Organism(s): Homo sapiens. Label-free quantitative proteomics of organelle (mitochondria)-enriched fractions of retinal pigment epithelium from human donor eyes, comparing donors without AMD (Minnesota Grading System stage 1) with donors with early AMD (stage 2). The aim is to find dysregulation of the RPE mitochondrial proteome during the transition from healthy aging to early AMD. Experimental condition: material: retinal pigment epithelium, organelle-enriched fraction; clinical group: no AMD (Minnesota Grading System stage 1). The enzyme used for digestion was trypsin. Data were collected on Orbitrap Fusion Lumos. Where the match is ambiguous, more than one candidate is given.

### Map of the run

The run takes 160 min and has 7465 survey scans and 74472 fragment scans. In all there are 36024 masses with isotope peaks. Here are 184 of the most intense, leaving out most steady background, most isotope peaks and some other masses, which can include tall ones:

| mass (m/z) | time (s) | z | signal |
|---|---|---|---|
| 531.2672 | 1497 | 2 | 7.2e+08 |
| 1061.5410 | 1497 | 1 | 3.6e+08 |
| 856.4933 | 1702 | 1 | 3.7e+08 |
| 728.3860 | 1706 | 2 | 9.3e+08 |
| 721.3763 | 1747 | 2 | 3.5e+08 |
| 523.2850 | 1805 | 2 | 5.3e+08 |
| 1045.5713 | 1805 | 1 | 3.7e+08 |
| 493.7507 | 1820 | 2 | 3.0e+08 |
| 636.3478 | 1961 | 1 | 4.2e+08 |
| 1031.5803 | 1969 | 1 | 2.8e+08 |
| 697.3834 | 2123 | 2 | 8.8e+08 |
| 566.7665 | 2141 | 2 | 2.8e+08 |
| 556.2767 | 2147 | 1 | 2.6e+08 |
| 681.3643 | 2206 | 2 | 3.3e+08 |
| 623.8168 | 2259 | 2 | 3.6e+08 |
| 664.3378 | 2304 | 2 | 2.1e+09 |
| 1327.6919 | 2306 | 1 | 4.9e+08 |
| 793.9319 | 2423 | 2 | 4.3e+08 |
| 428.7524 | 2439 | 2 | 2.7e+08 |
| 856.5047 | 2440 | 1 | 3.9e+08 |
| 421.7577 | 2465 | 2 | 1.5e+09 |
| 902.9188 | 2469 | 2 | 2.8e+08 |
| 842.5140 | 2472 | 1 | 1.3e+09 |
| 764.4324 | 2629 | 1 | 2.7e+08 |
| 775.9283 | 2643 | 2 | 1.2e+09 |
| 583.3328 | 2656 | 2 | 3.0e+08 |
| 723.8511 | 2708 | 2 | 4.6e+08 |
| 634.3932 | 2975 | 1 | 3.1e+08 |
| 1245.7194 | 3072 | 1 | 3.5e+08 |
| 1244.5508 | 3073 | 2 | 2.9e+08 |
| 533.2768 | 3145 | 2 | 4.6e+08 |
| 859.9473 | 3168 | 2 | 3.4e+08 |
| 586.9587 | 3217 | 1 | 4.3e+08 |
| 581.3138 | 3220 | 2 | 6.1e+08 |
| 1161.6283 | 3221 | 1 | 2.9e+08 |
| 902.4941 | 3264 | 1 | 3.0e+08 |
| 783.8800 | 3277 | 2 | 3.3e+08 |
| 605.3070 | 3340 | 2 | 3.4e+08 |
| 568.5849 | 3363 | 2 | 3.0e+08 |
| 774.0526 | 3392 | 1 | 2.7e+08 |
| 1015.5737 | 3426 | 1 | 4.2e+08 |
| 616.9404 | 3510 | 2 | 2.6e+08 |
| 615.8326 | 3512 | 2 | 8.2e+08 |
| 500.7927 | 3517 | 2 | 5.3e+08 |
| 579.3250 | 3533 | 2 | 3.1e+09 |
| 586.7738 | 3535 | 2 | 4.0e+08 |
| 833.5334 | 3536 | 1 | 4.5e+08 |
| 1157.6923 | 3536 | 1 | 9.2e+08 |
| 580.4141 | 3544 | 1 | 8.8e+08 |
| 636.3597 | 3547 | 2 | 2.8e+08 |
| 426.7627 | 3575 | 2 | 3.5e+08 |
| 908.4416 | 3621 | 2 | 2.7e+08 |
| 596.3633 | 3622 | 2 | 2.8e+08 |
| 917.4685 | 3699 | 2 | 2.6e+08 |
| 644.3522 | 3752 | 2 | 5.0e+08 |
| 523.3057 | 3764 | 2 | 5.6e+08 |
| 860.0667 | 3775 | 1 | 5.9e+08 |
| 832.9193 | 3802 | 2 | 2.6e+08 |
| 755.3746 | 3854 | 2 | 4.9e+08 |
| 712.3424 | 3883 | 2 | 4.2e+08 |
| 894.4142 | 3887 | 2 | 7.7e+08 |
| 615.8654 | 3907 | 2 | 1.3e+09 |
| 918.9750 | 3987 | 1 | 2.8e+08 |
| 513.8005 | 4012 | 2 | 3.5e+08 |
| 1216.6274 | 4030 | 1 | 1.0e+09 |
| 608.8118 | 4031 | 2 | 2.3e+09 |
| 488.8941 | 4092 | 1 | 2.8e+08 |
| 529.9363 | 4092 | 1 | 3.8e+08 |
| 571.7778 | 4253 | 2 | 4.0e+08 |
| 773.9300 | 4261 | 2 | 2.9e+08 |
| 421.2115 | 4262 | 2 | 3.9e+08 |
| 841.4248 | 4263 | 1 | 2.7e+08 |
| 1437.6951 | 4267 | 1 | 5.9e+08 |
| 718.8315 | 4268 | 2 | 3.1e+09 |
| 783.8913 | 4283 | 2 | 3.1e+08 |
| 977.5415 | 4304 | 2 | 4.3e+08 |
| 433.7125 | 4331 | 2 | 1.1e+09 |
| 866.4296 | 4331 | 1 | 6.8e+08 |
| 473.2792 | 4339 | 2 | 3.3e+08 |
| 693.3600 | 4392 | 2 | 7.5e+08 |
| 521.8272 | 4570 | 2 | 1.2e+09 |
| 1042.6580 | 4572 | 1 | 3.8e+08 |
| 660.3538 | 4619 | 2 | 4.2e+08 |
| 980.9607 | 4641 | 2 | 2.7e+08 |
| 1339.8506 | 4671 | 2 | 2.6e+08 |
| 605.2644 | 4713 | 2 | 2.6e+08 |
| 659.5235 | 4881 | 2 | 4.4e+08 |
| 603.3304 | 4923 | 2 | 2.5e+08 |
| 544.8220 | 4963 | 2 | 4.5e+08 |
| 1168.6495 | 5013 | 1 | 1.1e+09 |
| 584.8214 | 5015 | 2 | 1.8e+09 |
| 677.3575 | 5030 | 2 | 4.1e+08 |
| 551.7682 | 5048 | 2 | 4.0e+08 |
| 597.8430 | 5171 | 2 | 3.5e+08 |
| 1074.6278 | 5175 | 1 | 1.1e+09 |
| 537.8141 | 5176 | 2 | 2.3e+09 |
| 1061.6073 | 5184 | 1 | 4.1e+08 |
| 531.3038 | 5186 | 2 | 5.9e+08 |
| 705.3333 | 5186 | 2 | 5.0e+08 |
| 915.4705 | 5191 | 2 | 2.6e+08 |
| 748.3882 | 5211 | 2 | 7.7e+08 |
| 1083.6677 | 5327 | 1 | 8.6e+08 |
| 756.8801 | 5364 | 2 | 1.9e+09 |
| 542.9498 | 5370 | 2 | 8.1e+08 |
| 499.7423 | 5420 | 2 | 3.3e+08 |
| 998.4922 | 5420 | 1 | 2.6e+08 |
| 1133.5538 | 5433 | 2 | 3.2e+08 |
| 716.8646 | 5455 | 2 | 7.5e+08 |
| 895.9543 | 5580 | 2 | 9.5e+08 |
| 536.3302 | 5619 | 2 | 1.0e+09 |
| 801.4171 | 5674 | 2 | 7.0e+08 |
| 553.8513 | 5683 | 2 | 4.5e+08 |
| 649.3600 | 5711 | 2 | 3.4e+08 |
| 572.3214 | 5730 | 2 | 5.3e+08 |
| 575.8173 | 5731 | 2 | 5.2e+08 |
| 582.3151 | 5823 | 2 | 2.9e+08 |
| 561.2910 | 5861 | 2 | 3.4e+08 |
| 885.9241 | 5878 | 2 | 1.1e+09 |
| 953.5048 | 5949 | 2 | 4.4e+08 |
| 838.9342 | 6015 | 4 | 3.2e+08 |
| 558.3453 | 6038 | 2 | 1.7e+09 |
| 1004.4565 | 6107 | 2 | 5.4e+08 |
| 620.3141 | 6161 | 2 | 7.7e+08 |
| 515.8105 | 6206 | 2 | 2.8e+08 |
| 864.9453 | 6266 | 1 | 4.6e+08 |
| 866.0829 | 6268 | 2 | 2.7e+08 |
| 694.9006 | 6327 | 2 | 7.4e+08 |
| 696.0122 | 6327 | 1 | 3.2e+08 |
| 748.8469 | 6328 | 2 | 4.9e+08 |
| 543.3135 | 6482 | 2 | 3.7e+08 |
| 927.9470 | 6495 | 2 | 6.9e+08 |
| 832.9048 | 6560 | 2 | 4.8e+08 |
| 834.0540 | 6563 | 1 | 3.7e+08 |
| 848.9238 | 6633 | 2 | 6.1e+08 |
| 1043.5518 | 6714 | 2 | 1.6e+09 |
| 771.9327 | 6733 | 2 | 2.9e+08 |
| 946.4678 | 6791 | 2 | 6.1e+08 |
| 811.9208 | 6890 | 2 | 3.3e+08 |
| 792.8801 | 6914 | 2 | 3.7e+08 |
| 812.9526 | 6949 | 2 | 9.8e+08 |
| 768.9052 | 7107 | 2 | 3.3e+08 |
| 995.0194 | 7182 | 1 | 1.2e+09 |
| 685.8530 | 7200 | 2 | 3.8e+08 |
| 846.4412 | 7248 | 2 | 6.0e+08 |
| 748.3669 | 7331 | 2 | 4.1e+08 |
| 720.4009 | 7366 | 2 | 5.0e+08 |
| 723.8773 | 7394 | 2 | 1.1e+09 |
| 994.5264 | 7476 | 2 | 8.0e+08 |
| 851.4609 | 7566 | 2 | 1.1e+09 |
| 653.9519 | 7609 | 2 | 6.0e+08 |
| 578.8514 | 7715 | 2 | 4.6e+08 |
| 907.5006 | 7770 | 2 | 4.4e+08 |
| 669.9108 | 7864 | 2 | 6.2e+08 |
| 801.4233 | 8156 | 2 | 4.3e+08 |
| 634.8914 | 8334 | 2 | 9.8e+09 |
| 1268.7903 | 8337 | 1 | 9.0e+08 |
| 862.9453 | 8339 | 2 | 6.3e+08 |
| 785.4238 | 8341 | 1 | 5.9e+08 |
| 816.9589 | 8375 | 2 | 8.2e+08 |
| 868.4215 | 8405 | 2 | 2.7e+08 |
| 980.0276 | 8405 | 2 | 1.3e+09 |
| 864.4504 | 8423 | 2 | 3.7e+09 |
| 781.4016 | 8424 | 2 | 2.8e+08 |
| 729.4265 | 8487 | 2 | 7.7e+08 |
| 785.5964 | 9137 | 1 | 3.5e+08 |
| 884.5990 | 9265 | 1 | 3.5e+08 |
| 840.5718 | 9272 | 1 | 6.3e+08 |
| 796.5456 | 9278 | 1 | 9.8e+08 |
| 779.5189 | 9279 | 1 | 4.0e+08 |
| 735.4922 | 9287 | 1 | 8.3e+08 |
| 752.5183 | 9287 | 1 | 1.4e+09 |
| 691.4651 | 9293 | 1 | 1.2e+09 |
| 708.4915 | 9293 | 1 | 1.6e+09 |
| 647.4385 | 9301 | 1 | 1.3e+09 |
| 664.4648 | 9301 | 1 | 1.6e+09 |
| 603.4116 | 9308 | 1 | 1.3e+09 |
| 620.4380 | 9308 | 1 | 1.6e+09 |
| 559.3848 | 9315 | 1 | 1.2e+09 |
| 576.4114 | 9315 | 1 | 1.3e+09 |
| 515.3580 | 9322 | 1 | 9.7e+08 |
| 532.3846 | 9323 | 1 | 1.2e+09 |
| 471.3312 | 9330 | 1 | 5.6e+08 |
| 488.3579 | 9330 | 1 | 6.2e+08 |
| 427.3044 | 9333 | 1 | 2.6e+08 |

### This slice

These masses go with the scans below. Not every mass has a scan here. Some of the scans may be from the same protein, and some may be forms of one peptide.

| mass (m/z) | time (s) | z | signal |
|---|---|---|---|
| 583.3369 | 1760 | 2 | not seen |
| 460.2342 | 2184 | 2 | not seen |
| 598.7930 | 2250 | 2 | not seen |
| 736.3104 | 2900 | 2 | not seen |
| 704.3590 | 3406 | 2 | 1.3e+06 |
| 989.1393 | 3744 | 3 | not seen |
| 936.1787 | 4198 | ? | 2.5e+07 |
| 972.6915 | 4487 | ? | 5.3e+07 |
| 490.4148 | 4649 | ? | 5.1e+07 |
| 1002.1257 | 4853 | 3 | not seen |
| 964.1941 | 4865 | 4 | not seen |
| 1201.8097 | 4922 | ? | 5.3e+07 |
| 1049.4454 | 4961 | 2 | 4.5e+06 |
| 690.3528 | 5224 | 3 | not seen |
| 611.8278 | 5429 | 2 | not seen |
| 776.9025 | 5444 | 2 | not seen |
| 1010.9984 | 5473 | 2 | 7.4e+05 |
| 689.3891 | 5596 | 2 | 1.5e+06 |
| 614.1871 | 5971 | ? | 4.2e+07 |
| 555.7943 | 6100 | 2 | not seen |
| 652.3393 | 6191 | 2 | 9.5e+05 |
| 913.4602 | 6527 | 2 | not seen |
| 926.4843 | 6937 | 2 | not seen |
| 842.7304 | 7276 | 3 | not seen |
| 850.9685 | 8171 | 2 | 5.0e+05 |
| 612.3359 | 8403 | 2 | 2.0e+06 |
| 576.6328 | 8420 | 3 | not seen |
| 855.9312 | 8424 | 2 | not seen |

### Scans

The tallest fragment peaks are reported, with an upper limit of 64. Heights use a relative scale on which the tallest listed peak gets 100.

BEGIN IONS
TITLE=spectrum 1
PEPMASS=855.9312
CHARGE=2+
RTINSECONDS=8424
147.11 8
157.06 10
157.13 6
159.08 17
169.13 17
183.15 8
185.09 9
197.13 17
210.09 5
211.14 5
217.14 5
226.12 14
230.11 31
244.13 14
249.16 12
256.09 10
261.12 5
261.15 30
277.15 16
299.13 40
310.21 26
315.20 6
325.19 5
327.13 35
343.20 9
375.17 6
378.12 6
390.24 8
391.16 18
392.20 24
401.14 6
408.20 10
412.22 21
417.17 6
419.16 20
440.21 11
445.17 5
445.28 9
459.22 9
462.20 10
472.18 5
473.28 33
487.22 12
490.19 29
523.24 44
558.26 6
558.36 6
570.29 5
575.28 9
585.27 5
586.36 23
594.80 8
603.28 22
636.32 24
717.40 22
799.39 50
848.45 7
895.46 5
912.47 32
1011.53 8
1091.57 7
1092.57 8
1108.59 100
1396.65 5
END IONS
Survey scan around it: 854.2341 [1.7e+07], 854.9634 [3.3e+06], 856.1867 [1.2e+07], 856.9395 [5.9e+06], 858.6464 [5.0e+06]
Labelled peaks: 147.11 [y1]; 261.15 [y2]; 392.20 [y3]; 523.24 [y4]; 636.32 [y5]; 1011.53 [y8]; 1108.59 [y9]; 159.08 [b2]; 230.11 [b3]; 343.20 [b4]; 603.28 [b6]; 799.39 [b8]; 912.47 [b9]; 244.13 [y2-NH3]; 375.17 [y3-NH3]; 1091.57 [y9-NH3]; 594.80 [y10-NH3 2+]; 325.19 [b4-H2O]; 585.27 [b6-H2O]; 895.46 [b9-NH3]; 315.20 [a4]; 575.28 [a6]; 169.13 [internal PV-CO]; 197.13 [internal PV]; 249.16 [internal IY-CO]; 277.15 [internal IY]; 310.21 [internal PVI]; 390.24 [internal IYI]; 408.20 [internal YIM]; 473.28 [internal PVIY]; 586.36 [internal PVIYI]; 717.40 [internal PVIYIM]; 1092.57 [y9-NH3 isotope]
Possible identities: {"SAAIYN[Ammonia-loss]PVIYIMMNK": "favoured"}
Source protein: Rhodopsin (RHO, P08100), if the peptide is right

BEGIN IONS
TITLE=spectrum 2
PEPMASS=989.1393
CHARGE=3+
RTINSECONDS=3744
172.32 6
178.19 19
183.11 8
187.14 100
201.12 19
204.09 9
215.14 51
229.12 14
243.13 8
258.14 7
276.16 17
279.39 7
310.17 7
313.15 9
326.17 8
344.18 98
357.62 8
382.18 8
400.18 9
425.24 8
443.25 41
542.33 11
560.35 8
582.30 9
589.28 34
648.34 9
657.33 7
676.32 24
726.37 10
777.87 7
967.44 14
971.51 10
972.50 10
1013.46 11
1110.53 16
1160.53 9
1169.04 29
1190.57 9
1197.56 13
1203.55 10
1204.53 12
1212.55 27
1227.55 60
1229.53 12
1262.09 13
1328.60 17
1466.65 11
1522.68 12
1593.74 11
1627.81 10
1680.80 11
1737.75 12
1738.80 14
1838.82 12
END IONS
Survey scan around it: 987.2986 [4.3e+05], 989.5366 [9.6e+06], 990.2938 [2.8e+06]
Labelled peaks: 276.16 [y2]; 589.28 [y5]; 676.32 [y6]; 967.44 [y8]; 1227.55 [y10]; 1328.60 [y11]; 1522.68 [y13]; 1737.75 [y16]; 1838.82 [y17]; 1169.04 [y22 2+]; 1212.55 [y23 2+]; 1262.09 [y24 2+]; 215.14 [b2]; 344.18 [b3]; 443.25 [b4]; 542.33 [b5]; 258.14 [y2-H2O]; 1160.53 [y22-NH3 2+]; 1203.55 [y23-H2O 2+]; 326.17 [b3-H2O]; 425.24 [b4-H2O]; 187.14 [a2]; 183.11 [internal VT-H2O]; 201.12 [internal VT]; 229.12 [internal EV]; 243.13 [internal LE]; 313.15 [internal PSQ]; 400.18 [internal SPSQ]
Possible identities: {"TLEVVSPSQSVTGSAGHTPYYQSPTDEK": "secure"}
Source protein: Microtubule-associated protein 1B (MAP1B, P46821)

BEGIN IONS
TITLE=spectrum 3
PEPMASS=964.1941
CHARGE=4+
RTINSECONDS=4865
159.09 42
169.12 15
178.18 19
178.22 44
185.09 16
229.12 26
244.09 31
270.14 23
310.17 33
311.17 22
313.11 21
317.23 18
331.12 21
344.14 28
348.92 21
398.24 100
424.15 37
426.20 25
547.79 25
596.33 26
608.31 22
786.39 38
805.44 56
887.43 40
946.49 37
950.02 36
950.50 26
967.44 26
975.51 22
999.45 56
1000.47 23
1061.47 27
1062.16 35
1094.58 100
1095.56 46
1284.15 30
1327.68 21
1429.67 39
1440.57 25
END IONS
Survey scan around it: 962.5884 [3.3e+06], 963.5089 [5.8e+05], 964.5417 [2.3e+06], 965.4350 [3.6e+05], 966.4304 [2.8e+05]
Labelled peaks: 398.24 [y4]; 596.33 [y6]; 1094.58 [y11]; 547.79 [y11 2+]; 999.45 [y29 3+]; 1061.47 [y30 3+]; 229.12 [b2]; 344.14 [b3]; 1095.56 [y22-NH3 2+]; 270.14 [internal APT]; 331.12 [internal DQS]; 159.09 [imm(W)]
Possible identities: {"VEDQSIWPSMDDDEEESGAKVDSPLPSDKAPTPPGK": "uncertain"}
Source protein: Transmembrane protein 115 (TMEM115, Q12893), if the peptide is right

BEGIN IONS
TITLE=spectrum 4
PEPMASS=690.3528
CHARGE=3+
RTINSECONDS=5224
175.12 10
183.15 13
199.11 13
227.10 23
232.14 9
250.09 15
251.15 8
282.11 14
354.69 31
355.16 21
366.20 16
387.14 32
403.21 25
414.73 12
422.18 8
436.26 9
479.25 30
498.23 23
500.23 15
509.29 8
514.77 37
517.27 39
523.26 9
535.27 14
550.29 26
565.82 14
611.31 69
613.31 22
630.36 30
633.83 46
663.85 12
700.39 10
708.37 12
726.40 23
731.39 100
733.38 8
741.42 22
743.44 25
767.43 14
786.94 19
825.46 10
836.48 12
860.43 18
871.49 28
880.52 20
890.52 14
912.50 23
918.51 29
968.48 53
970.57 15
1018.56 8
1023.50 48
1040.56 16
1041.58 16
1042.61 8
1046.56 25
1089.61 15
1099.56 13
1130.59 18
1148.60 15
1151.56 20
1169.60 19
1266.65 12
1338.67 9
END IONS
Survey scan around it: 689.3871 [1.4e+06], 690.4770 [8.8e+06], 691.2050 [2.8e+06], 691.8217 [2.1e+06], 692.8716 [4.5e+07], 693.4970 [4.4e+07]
Labelled peaks: 175.12 [y1]; 422.18 [y3]; 535.27 [y4]; 731.39 [y6]; 366.20 [y6 2+]; 860.43 [y7]; 1023.50 [y8]; 1151.56 [y9]; 498.23 [b4]; 611.31 [b5]; 708.37 [b6]; 354.69 [b6 2+]; 403.21 [b7 2+]; 918.51 [b8]; 1046.56 [b9]; 1338.67 [b11]; 890.52 [a8]; 1018.56 [a9]; 436.26 [internal PPIQ]
Possible identities: {"ERPDLPPIQYEPVLC[Carbamidomethyl]SR": "secure"}
Source protein: Protein transport protein Sec23A (SEC23A, Q15436)

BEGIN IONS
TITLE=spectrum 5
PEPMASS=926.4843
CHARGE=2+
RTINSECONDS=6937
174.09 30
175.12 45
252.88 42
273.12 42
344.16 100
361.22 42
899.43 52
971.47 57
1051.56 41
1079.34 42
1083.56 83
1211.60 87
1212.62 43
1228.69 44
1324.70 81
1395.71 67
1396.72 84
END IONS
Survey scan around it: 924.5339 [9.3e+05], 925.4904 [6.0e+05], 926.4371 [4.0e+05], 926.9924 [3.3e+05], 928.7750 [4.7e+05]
Labelled peaks: 175.12 [y1]; 899.43 [y6]; 1083.56 [y8]; 1211.60 [y9]; 1324.70 [y10]; 1395.71 [y11]; 273.12 [b3]; 344.16 [b4]; 174.09 [a2]; 1396.72 [y11 isotope]
Possible identities: {"SNAALALQLAHC[Carbamidomethyl]WLQR": "secure"}
Source protein: Folylpolyglutamate synthase, mitochondrial (FPGS, Q05932)

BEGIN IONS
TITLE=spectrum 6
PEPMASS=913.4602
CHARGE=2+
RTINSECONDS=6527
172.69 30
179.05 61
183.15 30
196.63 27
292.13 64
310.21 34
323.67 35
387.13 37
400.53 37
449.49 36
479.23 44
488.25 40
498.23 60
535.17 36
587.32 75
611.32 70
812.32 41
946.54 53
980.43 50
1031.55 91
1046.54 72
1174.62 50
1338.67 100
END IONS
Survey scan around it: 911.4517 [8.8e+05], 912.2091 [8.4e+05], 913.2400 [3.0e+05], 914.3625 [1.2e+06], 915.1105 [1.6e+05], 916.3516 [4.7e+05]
Against scan 4, this peptide measures about 243.13 Da lighter. The peaks in common include scan 4's b4, b5, b9 and b11. Moved by the same mass: scan 4's y3 to 179.05 (y1 here), y4 to 292.13 (y2 here), y6 to 488.25 (y4 here).
Labelled peaks: 179.05 [y1]; 292.13 [y2]; 488.25 [y4]; 498.23 [b4]; 611.32 [b5]; 1046.54 [b9]; 1338.67 [b11]; 310.21 [internal PVL]
Possible identities: {"ERPDLPPIQYEPVLC[Carbamidomethyl]": "probable"}
Source protein: Protein transport protein Sec23A (SEC23A, Q15436)

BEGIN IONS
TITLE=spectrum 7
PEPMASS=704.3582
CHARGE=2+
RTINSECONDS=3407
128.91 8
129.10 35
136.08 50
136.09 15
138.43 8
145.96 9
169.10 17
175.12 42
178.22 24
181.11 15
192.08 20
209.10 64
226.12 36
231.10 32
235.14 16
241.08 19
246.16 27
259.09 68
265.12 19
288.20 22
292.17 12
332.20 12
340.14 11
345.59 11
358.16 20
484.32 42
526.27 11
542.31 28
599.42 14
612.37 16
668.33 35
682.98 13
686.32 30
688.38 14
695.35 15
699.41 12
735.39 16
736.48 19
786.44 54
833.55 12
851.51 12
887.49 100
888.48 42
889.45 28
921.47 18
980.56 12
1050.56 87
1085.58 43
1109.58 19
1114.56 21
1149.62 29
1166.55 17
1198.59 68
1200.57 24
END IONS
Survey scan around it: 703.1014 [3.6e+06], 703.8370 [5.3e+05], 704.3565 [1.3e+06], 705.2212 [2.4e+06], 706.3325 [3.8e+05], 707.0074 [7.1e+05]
Labelled peaks: 484.32 [y4]; 699.41 [y6]; 786.44 [y7]; 887.49 [y8]; 1050.56 [y9]; 1149.62 [y10]; 259.09 [b2]; 358.16 [b3]; 241.08 [b2-H2O]; 231.10 [a2]; 695.35 [precursor-H2O 2+]; 136.08 [imm(Y)]
Possible identities: {"EEVYTSSQPLRV": "secure"}
Source protein: Fatty-acid amide hydrolase 1 (FAAH, O00519)

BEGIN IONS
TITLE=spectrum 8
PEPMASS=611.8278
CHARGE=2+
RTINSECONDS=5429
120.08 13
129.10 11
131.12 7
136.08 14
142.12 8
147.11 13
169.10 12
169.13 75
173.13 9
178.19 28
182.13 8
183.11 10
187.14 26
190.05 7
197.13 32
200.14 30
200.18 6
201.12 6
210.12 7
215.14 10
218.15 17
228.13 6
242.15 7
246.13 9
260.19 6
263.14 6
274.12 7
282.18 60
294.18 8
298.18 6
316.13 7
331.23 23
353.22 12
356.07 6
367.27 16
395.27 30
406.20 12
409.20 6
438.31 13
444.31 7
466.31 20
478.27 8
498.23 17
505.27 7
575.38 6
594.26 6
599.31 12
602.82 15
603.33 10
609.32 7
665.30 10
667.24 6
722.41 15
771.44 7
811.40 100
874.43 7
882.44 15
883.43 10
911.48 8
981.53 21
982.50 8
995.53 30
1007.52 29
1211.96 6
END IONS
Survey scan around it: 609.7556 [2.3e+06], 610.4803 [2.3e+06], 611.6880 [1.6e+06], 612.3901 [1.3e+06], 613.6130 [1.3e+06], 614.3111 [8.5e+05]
Labelled peaks: 147.11 [y1]; 218.15 [y2]; 331.23 [y3]; 609.32 [y5]; 722.41 [y6]; 882.44 [y7]; 995.53 [y8]; 228.13 [b2]; 129.10 [y1-H2O]; 201.12 [y2-NH3]; 210.12 [b2-H2O]; 874.43 [b7-H2O]; 200.14 [a2]; 602.82 [precursor-H2O 2+]; 136.08 [imm(Y)]
Possible identities: {"QVLC[Carbamidomethyl]LYDLAK": "secure"}
Source protein: Spatacsin (SPG11, Q96JI7)

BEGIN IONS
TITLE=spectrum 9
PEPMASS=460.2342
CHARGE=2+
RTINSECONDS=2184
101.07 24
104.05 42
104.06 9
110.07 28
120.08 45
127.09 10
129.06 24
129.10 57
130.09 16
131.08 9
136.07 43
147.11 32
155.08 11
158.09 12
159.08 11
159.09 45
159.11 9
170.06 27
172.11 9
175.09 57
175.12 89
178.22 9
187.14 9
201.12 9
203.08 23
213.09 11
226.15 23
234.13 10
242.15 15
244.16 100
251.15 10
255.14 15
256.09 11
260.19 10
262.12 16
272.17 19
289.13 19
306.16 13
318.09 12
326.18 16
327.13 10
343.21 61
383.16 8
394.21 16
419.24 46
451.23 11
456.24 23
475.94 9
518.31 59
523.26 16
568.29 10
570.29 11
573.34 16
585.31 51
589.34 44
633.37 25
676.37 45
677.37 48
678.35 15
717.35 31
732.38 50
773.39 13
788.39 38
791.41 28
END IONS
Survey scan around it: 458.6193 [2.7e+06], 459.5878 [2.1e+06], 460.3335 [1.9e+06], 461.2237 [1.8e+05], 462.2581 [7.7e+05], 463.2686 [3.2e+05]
Labelled peaks: 175.12 [y1]; 272.17 [y2]; 419.24 [y3]; 518.31 [y4]; 589.34 [y5]; 676.37 [y6]; 791.41 [y7]; 129.06 [b2]; 158.09 [y1-NH3]; 255.14 [y2-NH3]; 773.39 [y7-H2O]; 101.07 [a2]; 451.23 [precursor-H2O 2+]; 120.08 [imm(F)]
Possible identities: {"GADSAVFPR": "secure"}
Source protein: Phospholipid-transporting ATPase IG (ATP11C, Q8NB49)

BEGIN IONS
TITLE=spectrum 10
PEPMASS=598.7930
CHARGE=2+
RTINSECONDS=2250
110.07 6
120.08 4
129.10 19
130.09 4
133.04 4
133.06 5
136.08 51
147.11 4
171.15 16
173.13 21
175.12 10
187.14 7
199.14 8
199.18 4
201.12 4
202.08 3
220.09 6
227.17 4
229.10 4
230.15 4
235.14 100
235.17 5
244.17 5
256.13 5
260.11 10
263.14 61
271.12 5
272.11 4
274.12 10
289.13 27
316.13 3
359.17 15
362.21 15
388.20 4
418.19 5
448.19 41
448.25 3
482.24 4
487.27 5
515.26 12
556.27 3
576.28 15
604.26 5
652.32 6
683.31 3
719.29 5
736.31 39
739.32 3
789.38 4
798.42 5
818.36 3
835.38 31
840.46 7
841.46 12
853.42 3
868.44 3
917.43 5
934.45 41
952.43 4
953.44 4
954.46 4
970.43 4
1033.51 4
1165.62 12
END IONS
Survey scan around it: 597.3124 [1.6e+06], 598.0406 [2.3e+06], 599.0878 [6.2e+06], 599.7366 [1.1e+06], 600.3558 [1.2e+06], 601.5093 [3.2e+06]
Labelled peaks: 133.06 [y1]; 220.09 [y2]; 448.19 [y4]; 576.28 [y5]; 736.31 [y6]; 835.38 [y7]; 418.19 [y7 2+]; 934.45 [y8]; 263.14 [b2]; 362.21 [b3]; 202.08 [y2-H2O]; 719.29 [y6-NH3]; 818.36 [y7-NH3]; 917.43 [y8-NH3]; 235.14 [a2]; 171.15 [internal VV-CO]; 199.14 [internal VV]; 229.10 [internal PM]; 260.11 [internal VC[Carbamidomethyl]]; 289.13 [internal C[Carbamidomethyl]K]; 316.13 [internal PMS]; 359.17 [internal VVC[Carbamidomethyl]]; 388.20 [internal VC[Carbamidomethyl]K]; 133.04 [imm(C(cam))]; 136.08 [imm(Y)]
Possible identities: {"YVVVC[Carbamidomethyl]KPMSN": "secure"}
Source protein: Rhodopsin (RHO, P08100)

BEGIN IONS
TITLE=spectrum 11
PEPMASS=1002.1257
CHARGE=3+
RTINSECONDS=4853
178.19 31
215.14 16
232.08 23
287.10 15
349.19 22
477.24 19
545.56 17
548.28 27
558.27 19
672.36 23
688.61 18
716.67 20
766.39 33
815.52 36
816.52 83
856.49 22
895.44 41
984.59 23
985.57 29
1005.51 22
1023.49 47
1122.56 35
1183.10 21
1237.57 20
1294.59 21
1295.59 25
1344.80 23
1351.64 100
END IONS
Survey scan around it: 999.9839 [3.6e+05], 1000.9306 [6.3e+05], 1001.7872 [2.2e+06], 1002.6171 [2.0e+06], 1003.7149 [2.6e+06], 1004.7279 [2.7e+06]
Labelled peaks: 349.19 [y3]; 477.24 [y4]; 548.28 [y5]; 766.39 [y7]; 895.44 [y8]; 1023.49 [y9]; 1122.56 [y10]; 1237.57 [y11]; 1294.59 [y12]; 1351.64 [y13]; 232.08 [b2]; 215.14 [internal LT]; 1295.59 [y12 isotope]
Possible identities: {"AC[Carbamidomethyl]STPTHTPQDSLTGVGGDVQEAFAQSSR": "probable"}
Source protein: Dystrobrevin alpha (DTNA, Q9Y4J8)

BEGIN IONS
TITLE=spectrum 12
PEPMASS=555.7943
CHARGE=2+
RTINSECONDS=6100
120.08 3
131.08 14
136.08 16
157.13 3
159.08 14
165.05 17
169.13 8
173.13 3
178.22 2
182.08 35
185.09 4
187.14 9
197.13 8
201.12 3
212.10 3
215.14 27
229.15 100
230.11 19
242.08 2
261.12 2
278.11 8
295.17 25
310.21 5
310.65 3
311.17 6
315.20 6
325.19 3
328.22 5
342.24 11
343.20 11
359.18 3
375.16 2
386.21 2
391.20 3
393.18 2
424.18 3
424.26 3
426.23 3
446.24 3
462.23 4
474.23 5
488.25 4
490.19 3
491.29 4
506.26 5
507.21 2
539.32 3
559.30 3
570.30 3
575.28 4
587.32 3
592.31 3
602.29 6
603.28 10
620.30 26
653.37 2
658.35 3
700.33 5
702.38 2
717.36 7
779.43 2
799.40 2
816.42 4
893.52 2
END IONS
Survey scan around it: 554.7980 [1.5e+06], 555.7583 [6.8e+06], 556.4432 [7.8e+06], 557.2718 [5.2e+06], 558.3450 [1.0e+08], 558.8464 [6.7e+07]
Labelled peaks: 182.08 [y1]; 295.17 [y2]; 491.29 [y4]; 159.08 [b2]; 230.11 [b3]; 343.20 [b4]; 506.26 [b5]; 620.30 [b6]; 717.36 [b7]; 816.42 [b8]; 212.10 [b3-H2O]; 325.19 [b4-H2O]; 488.25 [b5-H2O]; 602.29 [b6-H2O]; 603.28 [b6-NH3]; 700.33 [b7-NH3]; 799.40 [b8-NH3]; 131.08 [a2]; 315.20 [a4]; 592.31 [a6]; 169.13 [internal PV-CO]; 197.13 [internal PV]; 278.11 [internal YN]; 310.21 [internal PVI]; 311.17 [internal NPV]; 375.16 [internal YNP]; 391.20 [internal IYN]; 424.26 [internal NPVI]; 462.23 [internal AIYN]; 474.23 [internal YNPV]; 136.08 [imm(Y)]
Possible identities: {"SAAIYNPVIY": "secure"}
Source protein: Rhodopsin (RHO, P08100)

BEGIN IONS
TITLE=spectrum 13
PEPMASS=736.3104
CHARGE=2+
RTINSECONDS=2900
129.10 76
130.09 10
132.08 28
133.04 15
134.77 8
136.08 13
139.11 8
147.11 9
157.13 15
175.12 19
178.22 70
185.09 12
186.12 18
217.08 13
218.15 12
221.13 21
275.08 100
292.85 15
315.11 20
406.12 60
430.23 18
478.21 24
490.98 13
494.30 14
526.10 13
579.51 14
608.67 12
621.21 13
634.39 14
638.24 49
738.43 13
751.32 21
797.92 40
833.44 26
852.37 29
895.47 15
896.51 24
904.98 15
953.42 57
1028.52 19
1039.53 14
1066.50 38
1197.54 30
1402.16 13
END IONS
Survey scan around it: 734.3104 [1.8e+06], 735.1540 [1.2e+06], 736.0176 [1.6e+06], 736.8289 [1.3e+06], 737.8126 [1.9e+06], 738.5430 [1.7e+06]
Labelled peaks: 478.21 [y4]; 638.24 [y5]; 751.32 [y6]; 852.37 [y7]; 953.42 [y8]; 1066.50 [y9]; 1197.54 [y10]; 275.08 [b2]; 406.12 [b3]; 621.21 [y5-NH3]; 133.04 [imm(C(cam))]
Possible identities: {"NC[Carbamidomethyl]MLTTIC[Carbamidomethyl]C[Carbamidomethyl]GKN": "secure"}
Source protein: Rhodopsin (RHO, P08100)

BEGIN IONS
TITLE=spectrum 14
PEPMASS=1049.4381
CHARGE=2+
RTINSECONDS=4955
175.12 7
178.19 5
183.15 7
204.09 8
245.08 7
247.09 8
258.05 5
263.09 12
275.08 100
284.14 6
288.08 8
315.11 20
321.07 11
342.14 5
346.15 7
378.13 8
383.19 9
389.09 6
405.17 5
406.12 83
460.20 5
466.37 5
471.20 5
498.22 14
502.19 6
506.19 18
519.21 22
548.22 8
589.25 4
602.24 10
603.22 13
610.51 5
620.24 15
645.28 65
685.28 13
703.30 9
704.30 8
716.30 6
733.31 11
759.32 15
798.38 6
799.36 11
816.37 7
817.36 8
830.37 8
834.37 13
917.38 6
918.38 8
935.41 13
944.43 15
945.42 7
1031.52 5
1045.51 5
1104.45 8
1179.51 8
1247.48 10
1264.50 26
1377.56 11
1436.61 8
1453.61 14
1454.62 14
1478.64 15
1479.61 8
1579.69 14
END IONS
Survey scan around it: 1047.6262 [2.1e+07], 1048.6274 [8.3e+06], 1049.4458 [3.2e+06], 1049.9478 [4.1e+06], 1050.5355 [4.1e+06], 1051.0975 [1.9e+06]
Relative to scan 13, the neutral mass is about 626.26 Da heavier. The peaks in common include scan 13's b2 and b3. Moved by the same mass: scan 13's y4 to 1104.45 (y10 here), y5 to 1264.50 (y11 here), y6 to 1377.56 (y12 here), y7 to 1478.64 (y13 here), y8 to 1579.69 (y14 here).
Labelled peaks: 263.09 [y2]; 548.22 [y5]; 645.28 [y6]; 759.32 [y7]; 944.43 [y9]; 1104.45 [y10]; 1264.50 [y11]; 1377.56 [y12]; 1478.64 [y13]; 1579.69 [y14]; 275.08 [b2]; 406.12 [b3]; 519.21 [b4]; 620.24 [b5]; 1453.61 [b12]; 918.38 [b16 2+]; 245.08 [y2-H2O]; 1247.48 [y11-NH3]; 258.05 [b2-NH3]; 389.09 [b3-NH3]; 502.19 [b4-NH3]; 602.24 [b5-H2O]; 603.22 [b5-NH3]; 703.30 [b6-H2O]; 816.37 [b7-H2O]; 817.36 [b7-NH3]; 247.09 [a2]; 378.13 [a3]; 288.08 [internal GDD]; 321.07 [internal C[Carbamidomethyl]C[Carbamidomethyl]]; 346.15 [internal C[Carbamidomethyl]GK]; 383.19 [internal PLGD]; 405.17 [internal C[Carbamidomethyl]ML]; 460.20 [internal C[Carbamidomethyl]GKN]; 498.22 [internal PLGDD]; 506.19 [internal C[Carbamidomethyl]C[Carbamidomethyl]GK]; 1454.62 [b12 isotope]
Possible identities: {"NC[Carbamidomethyl]MLTTIC[Carbamidomethyl]C[Carbamidomethyl]GKNPLGDDE": "secure"}
Source protein: Rhodopsin (RHO, P08100)

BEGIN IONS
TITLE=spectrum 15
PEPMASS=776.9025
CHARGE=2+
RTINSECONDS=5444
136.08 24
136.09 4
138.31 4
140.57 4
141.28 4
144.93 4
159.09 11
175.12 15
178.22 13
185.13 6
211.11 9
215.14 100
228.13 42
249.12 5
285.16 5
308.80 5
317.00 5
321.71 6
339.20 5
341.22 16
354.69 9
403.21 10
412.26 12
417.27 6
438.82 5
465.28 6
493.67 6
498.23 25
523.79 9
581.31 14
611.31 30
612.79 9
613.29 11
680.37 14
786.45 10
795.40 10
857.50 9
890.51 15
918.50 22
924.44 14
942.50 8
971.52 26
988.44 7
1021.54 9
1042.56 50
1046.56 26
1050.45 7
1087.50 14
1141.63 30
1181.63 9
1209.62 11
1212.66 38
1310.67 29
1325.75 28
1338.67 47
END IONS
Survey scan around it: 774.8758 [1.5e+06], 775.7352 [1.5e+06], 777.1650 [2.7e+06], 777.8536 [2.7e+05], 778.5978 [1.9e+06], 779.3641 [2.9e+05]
Relative to scan 6, this peptide measures about 273.12 Da lighter. Shared peaks include that scan's b4, b5, b9 and b11. Moved by the same mass: scan 6's y4 to 215.14 (y2 here).
Labelled peaks: 215.14 [y2]; 942.50 [y8]; 498.23 [b4]; 611.31 [b5]; 354.69 [b6 2+]; 403.21 [b7 2+]; 918.50 [b8]; 1046.56 [b9]; 523.79 [b9 2+]; 1209.62 [b10]; 1338.67 [b11]; 890.51 [a8]; 1181.63 [a10]; 1310.67 [a11]; 136.08 [imm(Y)]
Possible identities: {"ERPDLPPIQYEPV": "secure"}
Source protein: Protein transport protein Sec23A (SEC23A, Q15436)

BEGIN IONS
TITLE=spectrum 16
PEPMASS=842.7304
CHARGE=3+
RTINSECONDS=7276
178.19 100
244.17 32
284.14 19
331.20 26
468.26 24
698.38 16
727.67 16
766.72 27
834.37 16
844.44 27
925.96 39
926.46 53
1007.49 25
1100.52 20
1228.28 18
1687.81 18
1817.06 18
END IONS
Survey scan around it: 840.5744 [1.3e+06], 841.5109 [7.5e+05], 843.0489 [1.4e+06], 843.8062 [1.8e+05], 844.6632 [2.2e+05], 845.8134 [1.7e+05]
Labelled peaks: 244.17 [y2]; 331.20 [y3]; 468.26 [y4]; 698.38 [y12 2+]; 844.44 [y14 2+]; 925.96 [y15 2+]; 1007.49 [y16 2+]; 284.14 [internal PW]; 926.46 [y15 2+ isotope]
Possible identities: {"GDGPWYYYETIDKELIDHSPK": "probable"}
Source protein: NADH dehydrogenase [ubiquinone] 1 beta subcomplex subunit 5, mitochondrial (NDUFB5, O43674)

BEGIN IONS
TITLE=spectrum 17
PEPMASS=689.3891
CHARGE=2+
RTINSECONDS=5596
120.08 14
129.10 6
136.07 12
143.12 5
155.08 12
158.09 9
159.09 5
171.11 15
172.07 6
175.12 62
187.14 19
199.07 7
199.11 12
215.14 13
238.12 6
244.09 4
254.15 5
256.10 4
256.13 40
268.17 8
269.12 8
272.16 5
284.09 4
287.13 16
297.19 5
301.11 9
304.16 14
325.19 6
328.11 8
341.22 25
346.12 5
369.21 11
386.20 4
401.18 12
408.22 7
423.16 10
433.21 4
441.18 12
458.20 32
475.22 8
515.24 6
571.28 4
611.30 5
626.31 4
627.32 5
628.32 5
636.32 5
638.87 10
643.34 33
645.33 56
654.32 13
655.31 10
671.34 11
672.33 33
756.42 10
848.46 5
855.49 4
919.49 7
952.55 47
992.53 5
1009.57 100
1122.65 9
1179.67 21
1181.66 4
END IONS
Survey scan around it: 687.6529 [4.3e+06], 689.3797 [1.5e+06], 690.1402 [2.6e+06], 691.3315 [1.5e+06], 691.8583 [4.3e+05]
Labelled peaks: 175.12 [y1]; 304.16 [y2]; 433.21 [y3]; 643.34 [y5]; 756.42 [y6]; 855.49 [y7]; 952.55 [y8]; 1009.57 [y9]; 1122.65 [y10]; 1179.67 [y11]; 638.87 [y12 2+]; 199.11 [b2]; 256.13 [b3]; 369.21 [b4]; 158.09 [y1-NH3]; 287.13 [y2-NH3]; 626.31 [y5-NH3]; 238.12 [b3-H2O]; 408.22 [b5-H2O]; 171.11 [a2]; 341.22 [a4]; 155.08 [internal PG]; 254.15 [internal GPV]; 268.17 [internal PGI]; 325.19 [internal PGIG]
Possible identities: {"TPGIGPVLPLEER": "secure"}
Source protein: FYVE, RhoGEF and PH domain-containing protein 4 (FGD4, Q96M96)

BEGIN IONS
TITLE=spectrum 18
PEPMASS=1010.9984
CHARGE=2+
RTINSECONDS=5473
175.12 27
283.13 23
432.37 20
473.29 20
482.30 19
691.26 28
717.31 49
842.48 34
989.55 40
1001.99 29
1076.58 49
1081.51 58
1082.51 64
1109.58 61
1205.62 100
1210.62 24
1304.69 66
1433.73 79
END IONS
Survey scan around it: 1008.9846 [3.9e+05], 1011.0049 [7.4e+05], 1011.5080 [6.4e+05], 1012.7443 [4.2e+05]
Labelled peaks: 175.12 [y1]; 473.29 [y4]; 842.48 [y7]; 989.55 [y8]; 1076.58 [y9]; 1205.62 [y10]; 1304.69 [y11]; 1433.73 [y12]; 717.31 [b7]; 1001.99 [precursor-H2O 2+]
Possible identities: {"AADDSKEVESFQQLLNAR": "probable"}
Source protein: Vacuolar protein sorting-associated protein 52 homolog (VPS52, Q8N1B4)

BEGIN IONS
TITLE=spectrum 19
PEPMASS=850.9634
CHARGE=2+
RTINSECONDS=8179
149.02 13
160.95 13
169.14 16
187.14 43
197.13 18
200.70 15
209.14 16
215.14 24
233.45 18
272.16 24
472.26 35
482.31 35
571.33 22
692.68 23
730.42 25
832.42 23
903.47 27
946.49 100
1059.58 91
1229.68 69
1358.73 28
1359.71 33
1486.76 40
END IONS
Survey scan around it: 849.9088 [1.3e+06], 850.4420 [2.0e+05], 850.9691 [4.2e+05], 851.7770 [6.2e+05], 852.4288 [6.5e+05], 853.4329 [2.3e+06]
Labelled peaks: 482.31 [y4]; 730.42 [y6]; 946.49 [y8]; 1059.58 [y9]; 1229.68 [y11]; 1358.73 [y12]; 1486.76 [y14]; 215.14 [b2]; 272.16 [b3]; 197.13 [b2-H2O]; 187.14 [a2]
Possible identities: {"TLGAEGIISEFTPLPR": "secure"}
Source protein: Mitochondrial outer membrane protein SLC25A46 (SLC25A46, Q96AG3)

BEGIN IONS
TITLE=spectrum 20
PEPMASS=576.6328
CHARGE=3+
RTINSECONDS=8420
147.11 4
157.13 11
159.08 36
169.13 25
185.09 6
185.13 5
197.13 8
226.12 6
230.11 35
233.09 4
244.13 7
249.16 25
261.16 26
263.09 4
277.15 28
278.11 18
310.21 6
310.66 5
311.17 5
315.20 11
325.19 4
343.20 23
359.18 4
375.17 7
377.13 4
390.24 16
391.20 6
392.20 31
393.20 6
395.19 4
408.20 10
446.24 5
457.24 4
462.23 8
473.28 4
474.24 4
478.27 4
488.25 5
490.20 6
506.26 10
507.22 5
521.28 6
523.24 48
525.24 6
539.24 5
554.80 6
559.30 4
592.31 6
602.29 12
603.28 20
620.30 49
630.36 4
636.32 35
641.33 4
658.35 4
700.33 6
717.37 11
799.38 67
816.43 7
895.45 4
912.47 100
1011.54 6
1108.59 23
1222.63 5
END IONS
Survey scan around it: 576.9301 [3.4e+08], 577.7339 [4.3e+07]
Compared with scan 12, this peptide measures about 617.30 Da heavier. The peaks in common include scan 12's b2, b3, b4, b5, b6 and b8. Moved by the same mass: that scan's y1 to 799.38 (y6 here), y2 to 912.47 (y7 here), y4 to 1108.59 (y9 here).
Labelled peaks: 147.11 [y1]; 261.16 [y2]; 392.20 [y3]; 523.24 [y4]; 636.32 [y5]; 799.38 [y6]; 912.47 [y7]; 1011.54 [y8]; 1108.59 [y9]; 554.80 [y9 2+]; 1222.63 [y10]; 159.08 [b2]; 230.11 [b3]; 343.20 [b4]; 506.26 [b5]; 620.30 [b6]; 816.43 [b8]; 244.13 [y2-NH3]; 375.17 [y3-NH3]; 895.45 [y7-NH3]; 325.19 [b4-H2O]; 488.25 [b5-H2O]; 602.29 [b6-H2O]; 603.28 [b6-NH3]; 700.33 [b7-NH3]; 315.20 [a4]; 478.27 [a5]; 592.31 [a6]; 157.13 [internal AI-CO]; 169.13 [internal PV-CO]; 185.13 [internal AI]; 197.13 [internal PV]; 249.16 [internal IY-CO]; 263.09 [internal MM]; 277.15 [internal IY]; 278.11 [internal YN]; 310.21 [internal PVI]; 311.17 [internal NPV]; 377.13 [internal MMN]; 390.24 [internal IYI]; 391.20 [internal IYN]; 408.20 [internal YIM]; 462.23 [internal AIYN]; 473.28 [internal PVIY]; 474.24 [internal YNPV]; 521.28 [internal IYIM]; 539.24 [internal YIMM]
Possible identities: {"SAAIYNPVIYIMMNK": "secure"}
Source protein: Rhodopsin (RHO, P08100)

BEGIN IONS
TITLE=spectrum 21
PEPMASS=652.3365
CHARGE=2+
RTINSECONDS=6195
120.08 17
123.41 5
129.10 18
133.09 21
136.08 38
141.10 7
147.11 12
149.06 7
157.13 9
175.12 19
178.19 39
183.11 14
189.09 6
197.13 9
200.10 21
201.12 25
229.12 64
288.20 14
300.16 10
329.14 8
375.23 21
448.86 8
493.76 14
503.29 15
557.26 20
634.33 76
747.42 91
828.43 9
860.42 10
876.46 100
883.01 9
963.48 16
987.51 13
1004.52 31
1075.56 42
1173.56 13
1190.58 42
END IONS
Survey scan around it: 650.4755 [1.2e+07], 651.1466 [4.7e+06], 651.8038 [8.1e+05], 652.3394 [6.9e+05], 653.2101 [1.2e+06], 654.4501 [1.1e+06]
Labelled peaks: 175.12 [y1]; 288.20 [y2]; 375.23 [y3]; 503.29 [y4]; 634.33 [y5]; 747.42 [y6]; 876.46 [y7]; 1004.52 [y8]; 1075.56 [y9]; 1190.58 [y10]; 229.12 [b2]; 300.16 [b3]; 557.26 [b5]; 987.51 [y8-NH3]; 493.76 [y8-H2O 2+]; 1173.56 [y10-NH3]; 201.12 [a2]; 200.10 [internal AQ]; 329.14 [internal AQE]
Possible identities: {"IDAQEIMQSLR": "secure"}
Source protein: Mitochondrial adenyl nucleotide antiporter SLC25A25 (SLC25A25, Q6KCM7)

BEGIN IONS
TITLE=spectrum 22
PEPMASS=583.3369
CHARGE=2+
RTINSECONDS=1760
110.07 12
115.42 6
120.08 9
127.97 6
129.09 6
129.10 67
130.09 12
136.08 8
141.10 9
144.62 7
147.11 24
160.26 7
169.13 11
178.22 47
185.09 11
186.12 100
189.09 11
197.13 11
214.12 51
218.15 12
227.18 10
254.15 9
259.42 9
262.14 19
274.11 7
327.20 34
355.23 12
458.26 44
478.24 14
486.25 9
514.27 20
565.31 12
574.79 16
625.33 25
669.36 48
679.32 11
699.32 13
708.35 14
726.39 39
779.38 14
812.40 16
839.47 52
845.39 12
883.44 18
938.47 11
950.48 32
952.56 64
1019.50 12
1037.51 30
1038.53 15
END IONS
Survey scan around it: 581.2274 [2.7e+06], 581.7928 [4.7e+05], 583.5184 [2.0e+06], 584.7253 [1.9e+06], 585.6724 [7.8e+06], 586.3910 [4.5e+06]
Labelled peaks: 147.11 [y1]; 218.15 [y2]; 726.39 [y7]; 839.47 [y8]; 952.56 [y9]; 214.12 [b2]; 327.20 [b3]; 129.10 [y1-H2O]; 130.09 [y1-NH3]; 186.12 [a2]; 110.07 [imm(H)]
Possible identities: {"NVLLTNGHVAK": "secure"}
Source protein: Macrophage colony-stimulating factor 1 receptor (CSF1R, P07333)

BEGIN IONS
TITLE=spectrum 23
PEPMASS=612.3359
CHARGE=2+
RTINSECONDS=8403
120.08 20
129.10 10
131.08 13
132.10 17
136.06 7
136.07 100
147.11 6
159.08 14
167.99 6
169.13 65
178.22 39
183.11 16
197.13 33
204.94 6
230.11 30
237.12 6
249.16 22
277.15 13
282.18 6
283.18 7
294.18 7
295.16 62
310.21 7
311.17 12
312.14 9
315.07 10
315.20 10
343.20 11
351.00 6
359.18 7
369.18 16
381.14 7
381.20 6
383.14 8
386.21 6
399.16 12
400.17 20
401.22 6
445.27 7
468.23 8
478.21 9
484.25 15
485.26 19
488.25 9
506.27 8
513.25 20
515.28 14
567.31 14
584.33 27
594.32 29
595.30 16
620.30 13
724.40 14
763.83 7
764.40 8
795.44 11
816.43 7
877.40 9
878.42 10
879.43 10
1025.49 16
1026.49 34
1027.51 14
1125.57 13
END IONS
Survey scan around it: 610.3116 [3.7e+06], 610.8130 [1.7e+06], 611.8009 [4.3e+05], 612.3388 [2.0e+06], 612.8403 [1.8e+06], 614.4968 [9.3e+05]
Against scan 12, this peptide measures about 113.08 Da heavier. The peaks in common include scan 12's b2, b3, b4, b6 and b8. Moved by the same mass: scan 12's y1 to 295.16 (y2 here).
Labelled peaks: 132.10 [y1]; 295.16 [y2]; 159.08 [b2]; 230.11 [b3]; 343.20 [b4]; 620.30 [b6]; 816.43 [b8]; 277.15 [y2-H2O]; 488.25 [b5-H2O]; 131.08 [a2]; 315.20 [a4]; 310.21 [internal PVI]; 311.17 [internal NPV]; 136.07 [imm(Y)]
Possible identities: {"SAAIYNPVIYI": "secure"}
Source protein: Rhodopsin (RHO, P08100)

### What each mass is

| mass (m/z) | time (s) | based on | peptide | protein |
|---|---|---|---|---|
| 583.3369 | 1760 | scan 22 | NVLLTNGHVAK | CSF1R |
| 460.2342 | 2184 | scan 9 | GADSAVFPR | ATP11C |
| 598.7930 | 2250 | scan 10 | YVVVC[Carbamidomethyl]KPMSN | RHO |
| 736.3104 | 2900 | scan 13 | NC[Carbamidomethyl]MLTTIC[Carbamidomethyl]C[Carbamidomethyl]GKN | RHO |
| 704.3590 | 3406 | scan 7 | EEVYTSSQPLRV | FAAH |
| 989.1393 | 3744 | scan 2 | TLEVVSPSQSVTGSAGHTPYYQSPTDEK | MAP1B |
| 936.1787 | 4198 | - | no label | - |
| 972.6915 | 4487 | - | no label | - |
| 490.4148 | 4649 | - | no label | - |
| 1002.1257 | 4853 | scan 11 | AC[Carbamidomethyl]STPTHTPQDSLTGVGGDVQEAFAQSSR | DTNA |
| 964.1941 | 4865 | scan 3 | VEDQSIWPSMDDDEEESGAKVDSPLPSDKAPTPPGK (uncertain) | TMEM115, if the peptide is right |
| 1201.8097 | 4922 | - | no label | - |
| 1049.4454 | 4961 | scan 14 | NC[Carbamidomethyl]MLTTIC[Carbamidomethyl]C[Carbamidomethyl]GKNPLGDDE | RHO |
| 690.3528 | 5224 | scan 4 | ERPDLPPIQYEPVLC[Carbamidomethyl]SR | SEC23A |
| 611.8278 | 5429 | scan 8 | QVLC[Carbamidomethyl]LYDLAK | SPG11 |
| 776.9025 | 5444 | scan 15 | ERPDLPPIQYEPV | SEC23A |
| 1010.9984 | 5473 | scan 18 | AADDSKEVESFQQLLNAR | VPS52 |
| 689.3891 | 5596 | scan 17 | TPGIGPVLPLEER | FGD4 |
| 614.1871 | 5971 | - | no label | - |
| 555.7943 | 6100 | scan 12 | SAAIYNPVIY | RHO |
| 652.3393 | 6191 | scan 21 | IDAQEIMQSLR | SLC25A25 |
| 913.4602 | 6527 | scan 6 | ERPDLPPIQYEPVLC[Carbamidomethyl] | SEC23A |
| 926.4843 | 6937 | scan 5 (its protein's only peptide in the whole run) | SNAALALQLAHC[Carbamidomethyl]WLQR | FPGS (rests on one peptide) |
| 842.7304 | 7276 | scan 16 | GDGPWYYYETIDKELIDHSPK | NDUFB5 |
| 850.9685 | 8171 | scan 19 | TLGAEGIISEFTPLPR | SLC25A46 |
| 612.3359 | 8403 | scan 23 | SAAIYNPVIYI | RHO |
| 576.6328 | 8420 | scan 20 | SAAIYNPVIYIMMNK | RHO |
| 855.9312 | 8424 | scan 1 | SAAIYN[Ammonia-loss]PVIYIMMNK (uncertain) | RHO, if the peptide is right |

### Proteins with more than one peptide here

- Scans 4, 6 and 15: 3 peptides of Protein transport protein Sec23A (SEC23A, Q15436). These scans cover residues 47-63 of its 765 residues.
- Scans 10, 12, 13, 14, 20 and 23: 6 peptides of Rhodopsin (RHO, P08100). These scans cover residues 136-145, 297-311 and 315-332 of its 348 residues. Scan 1 may belong here too.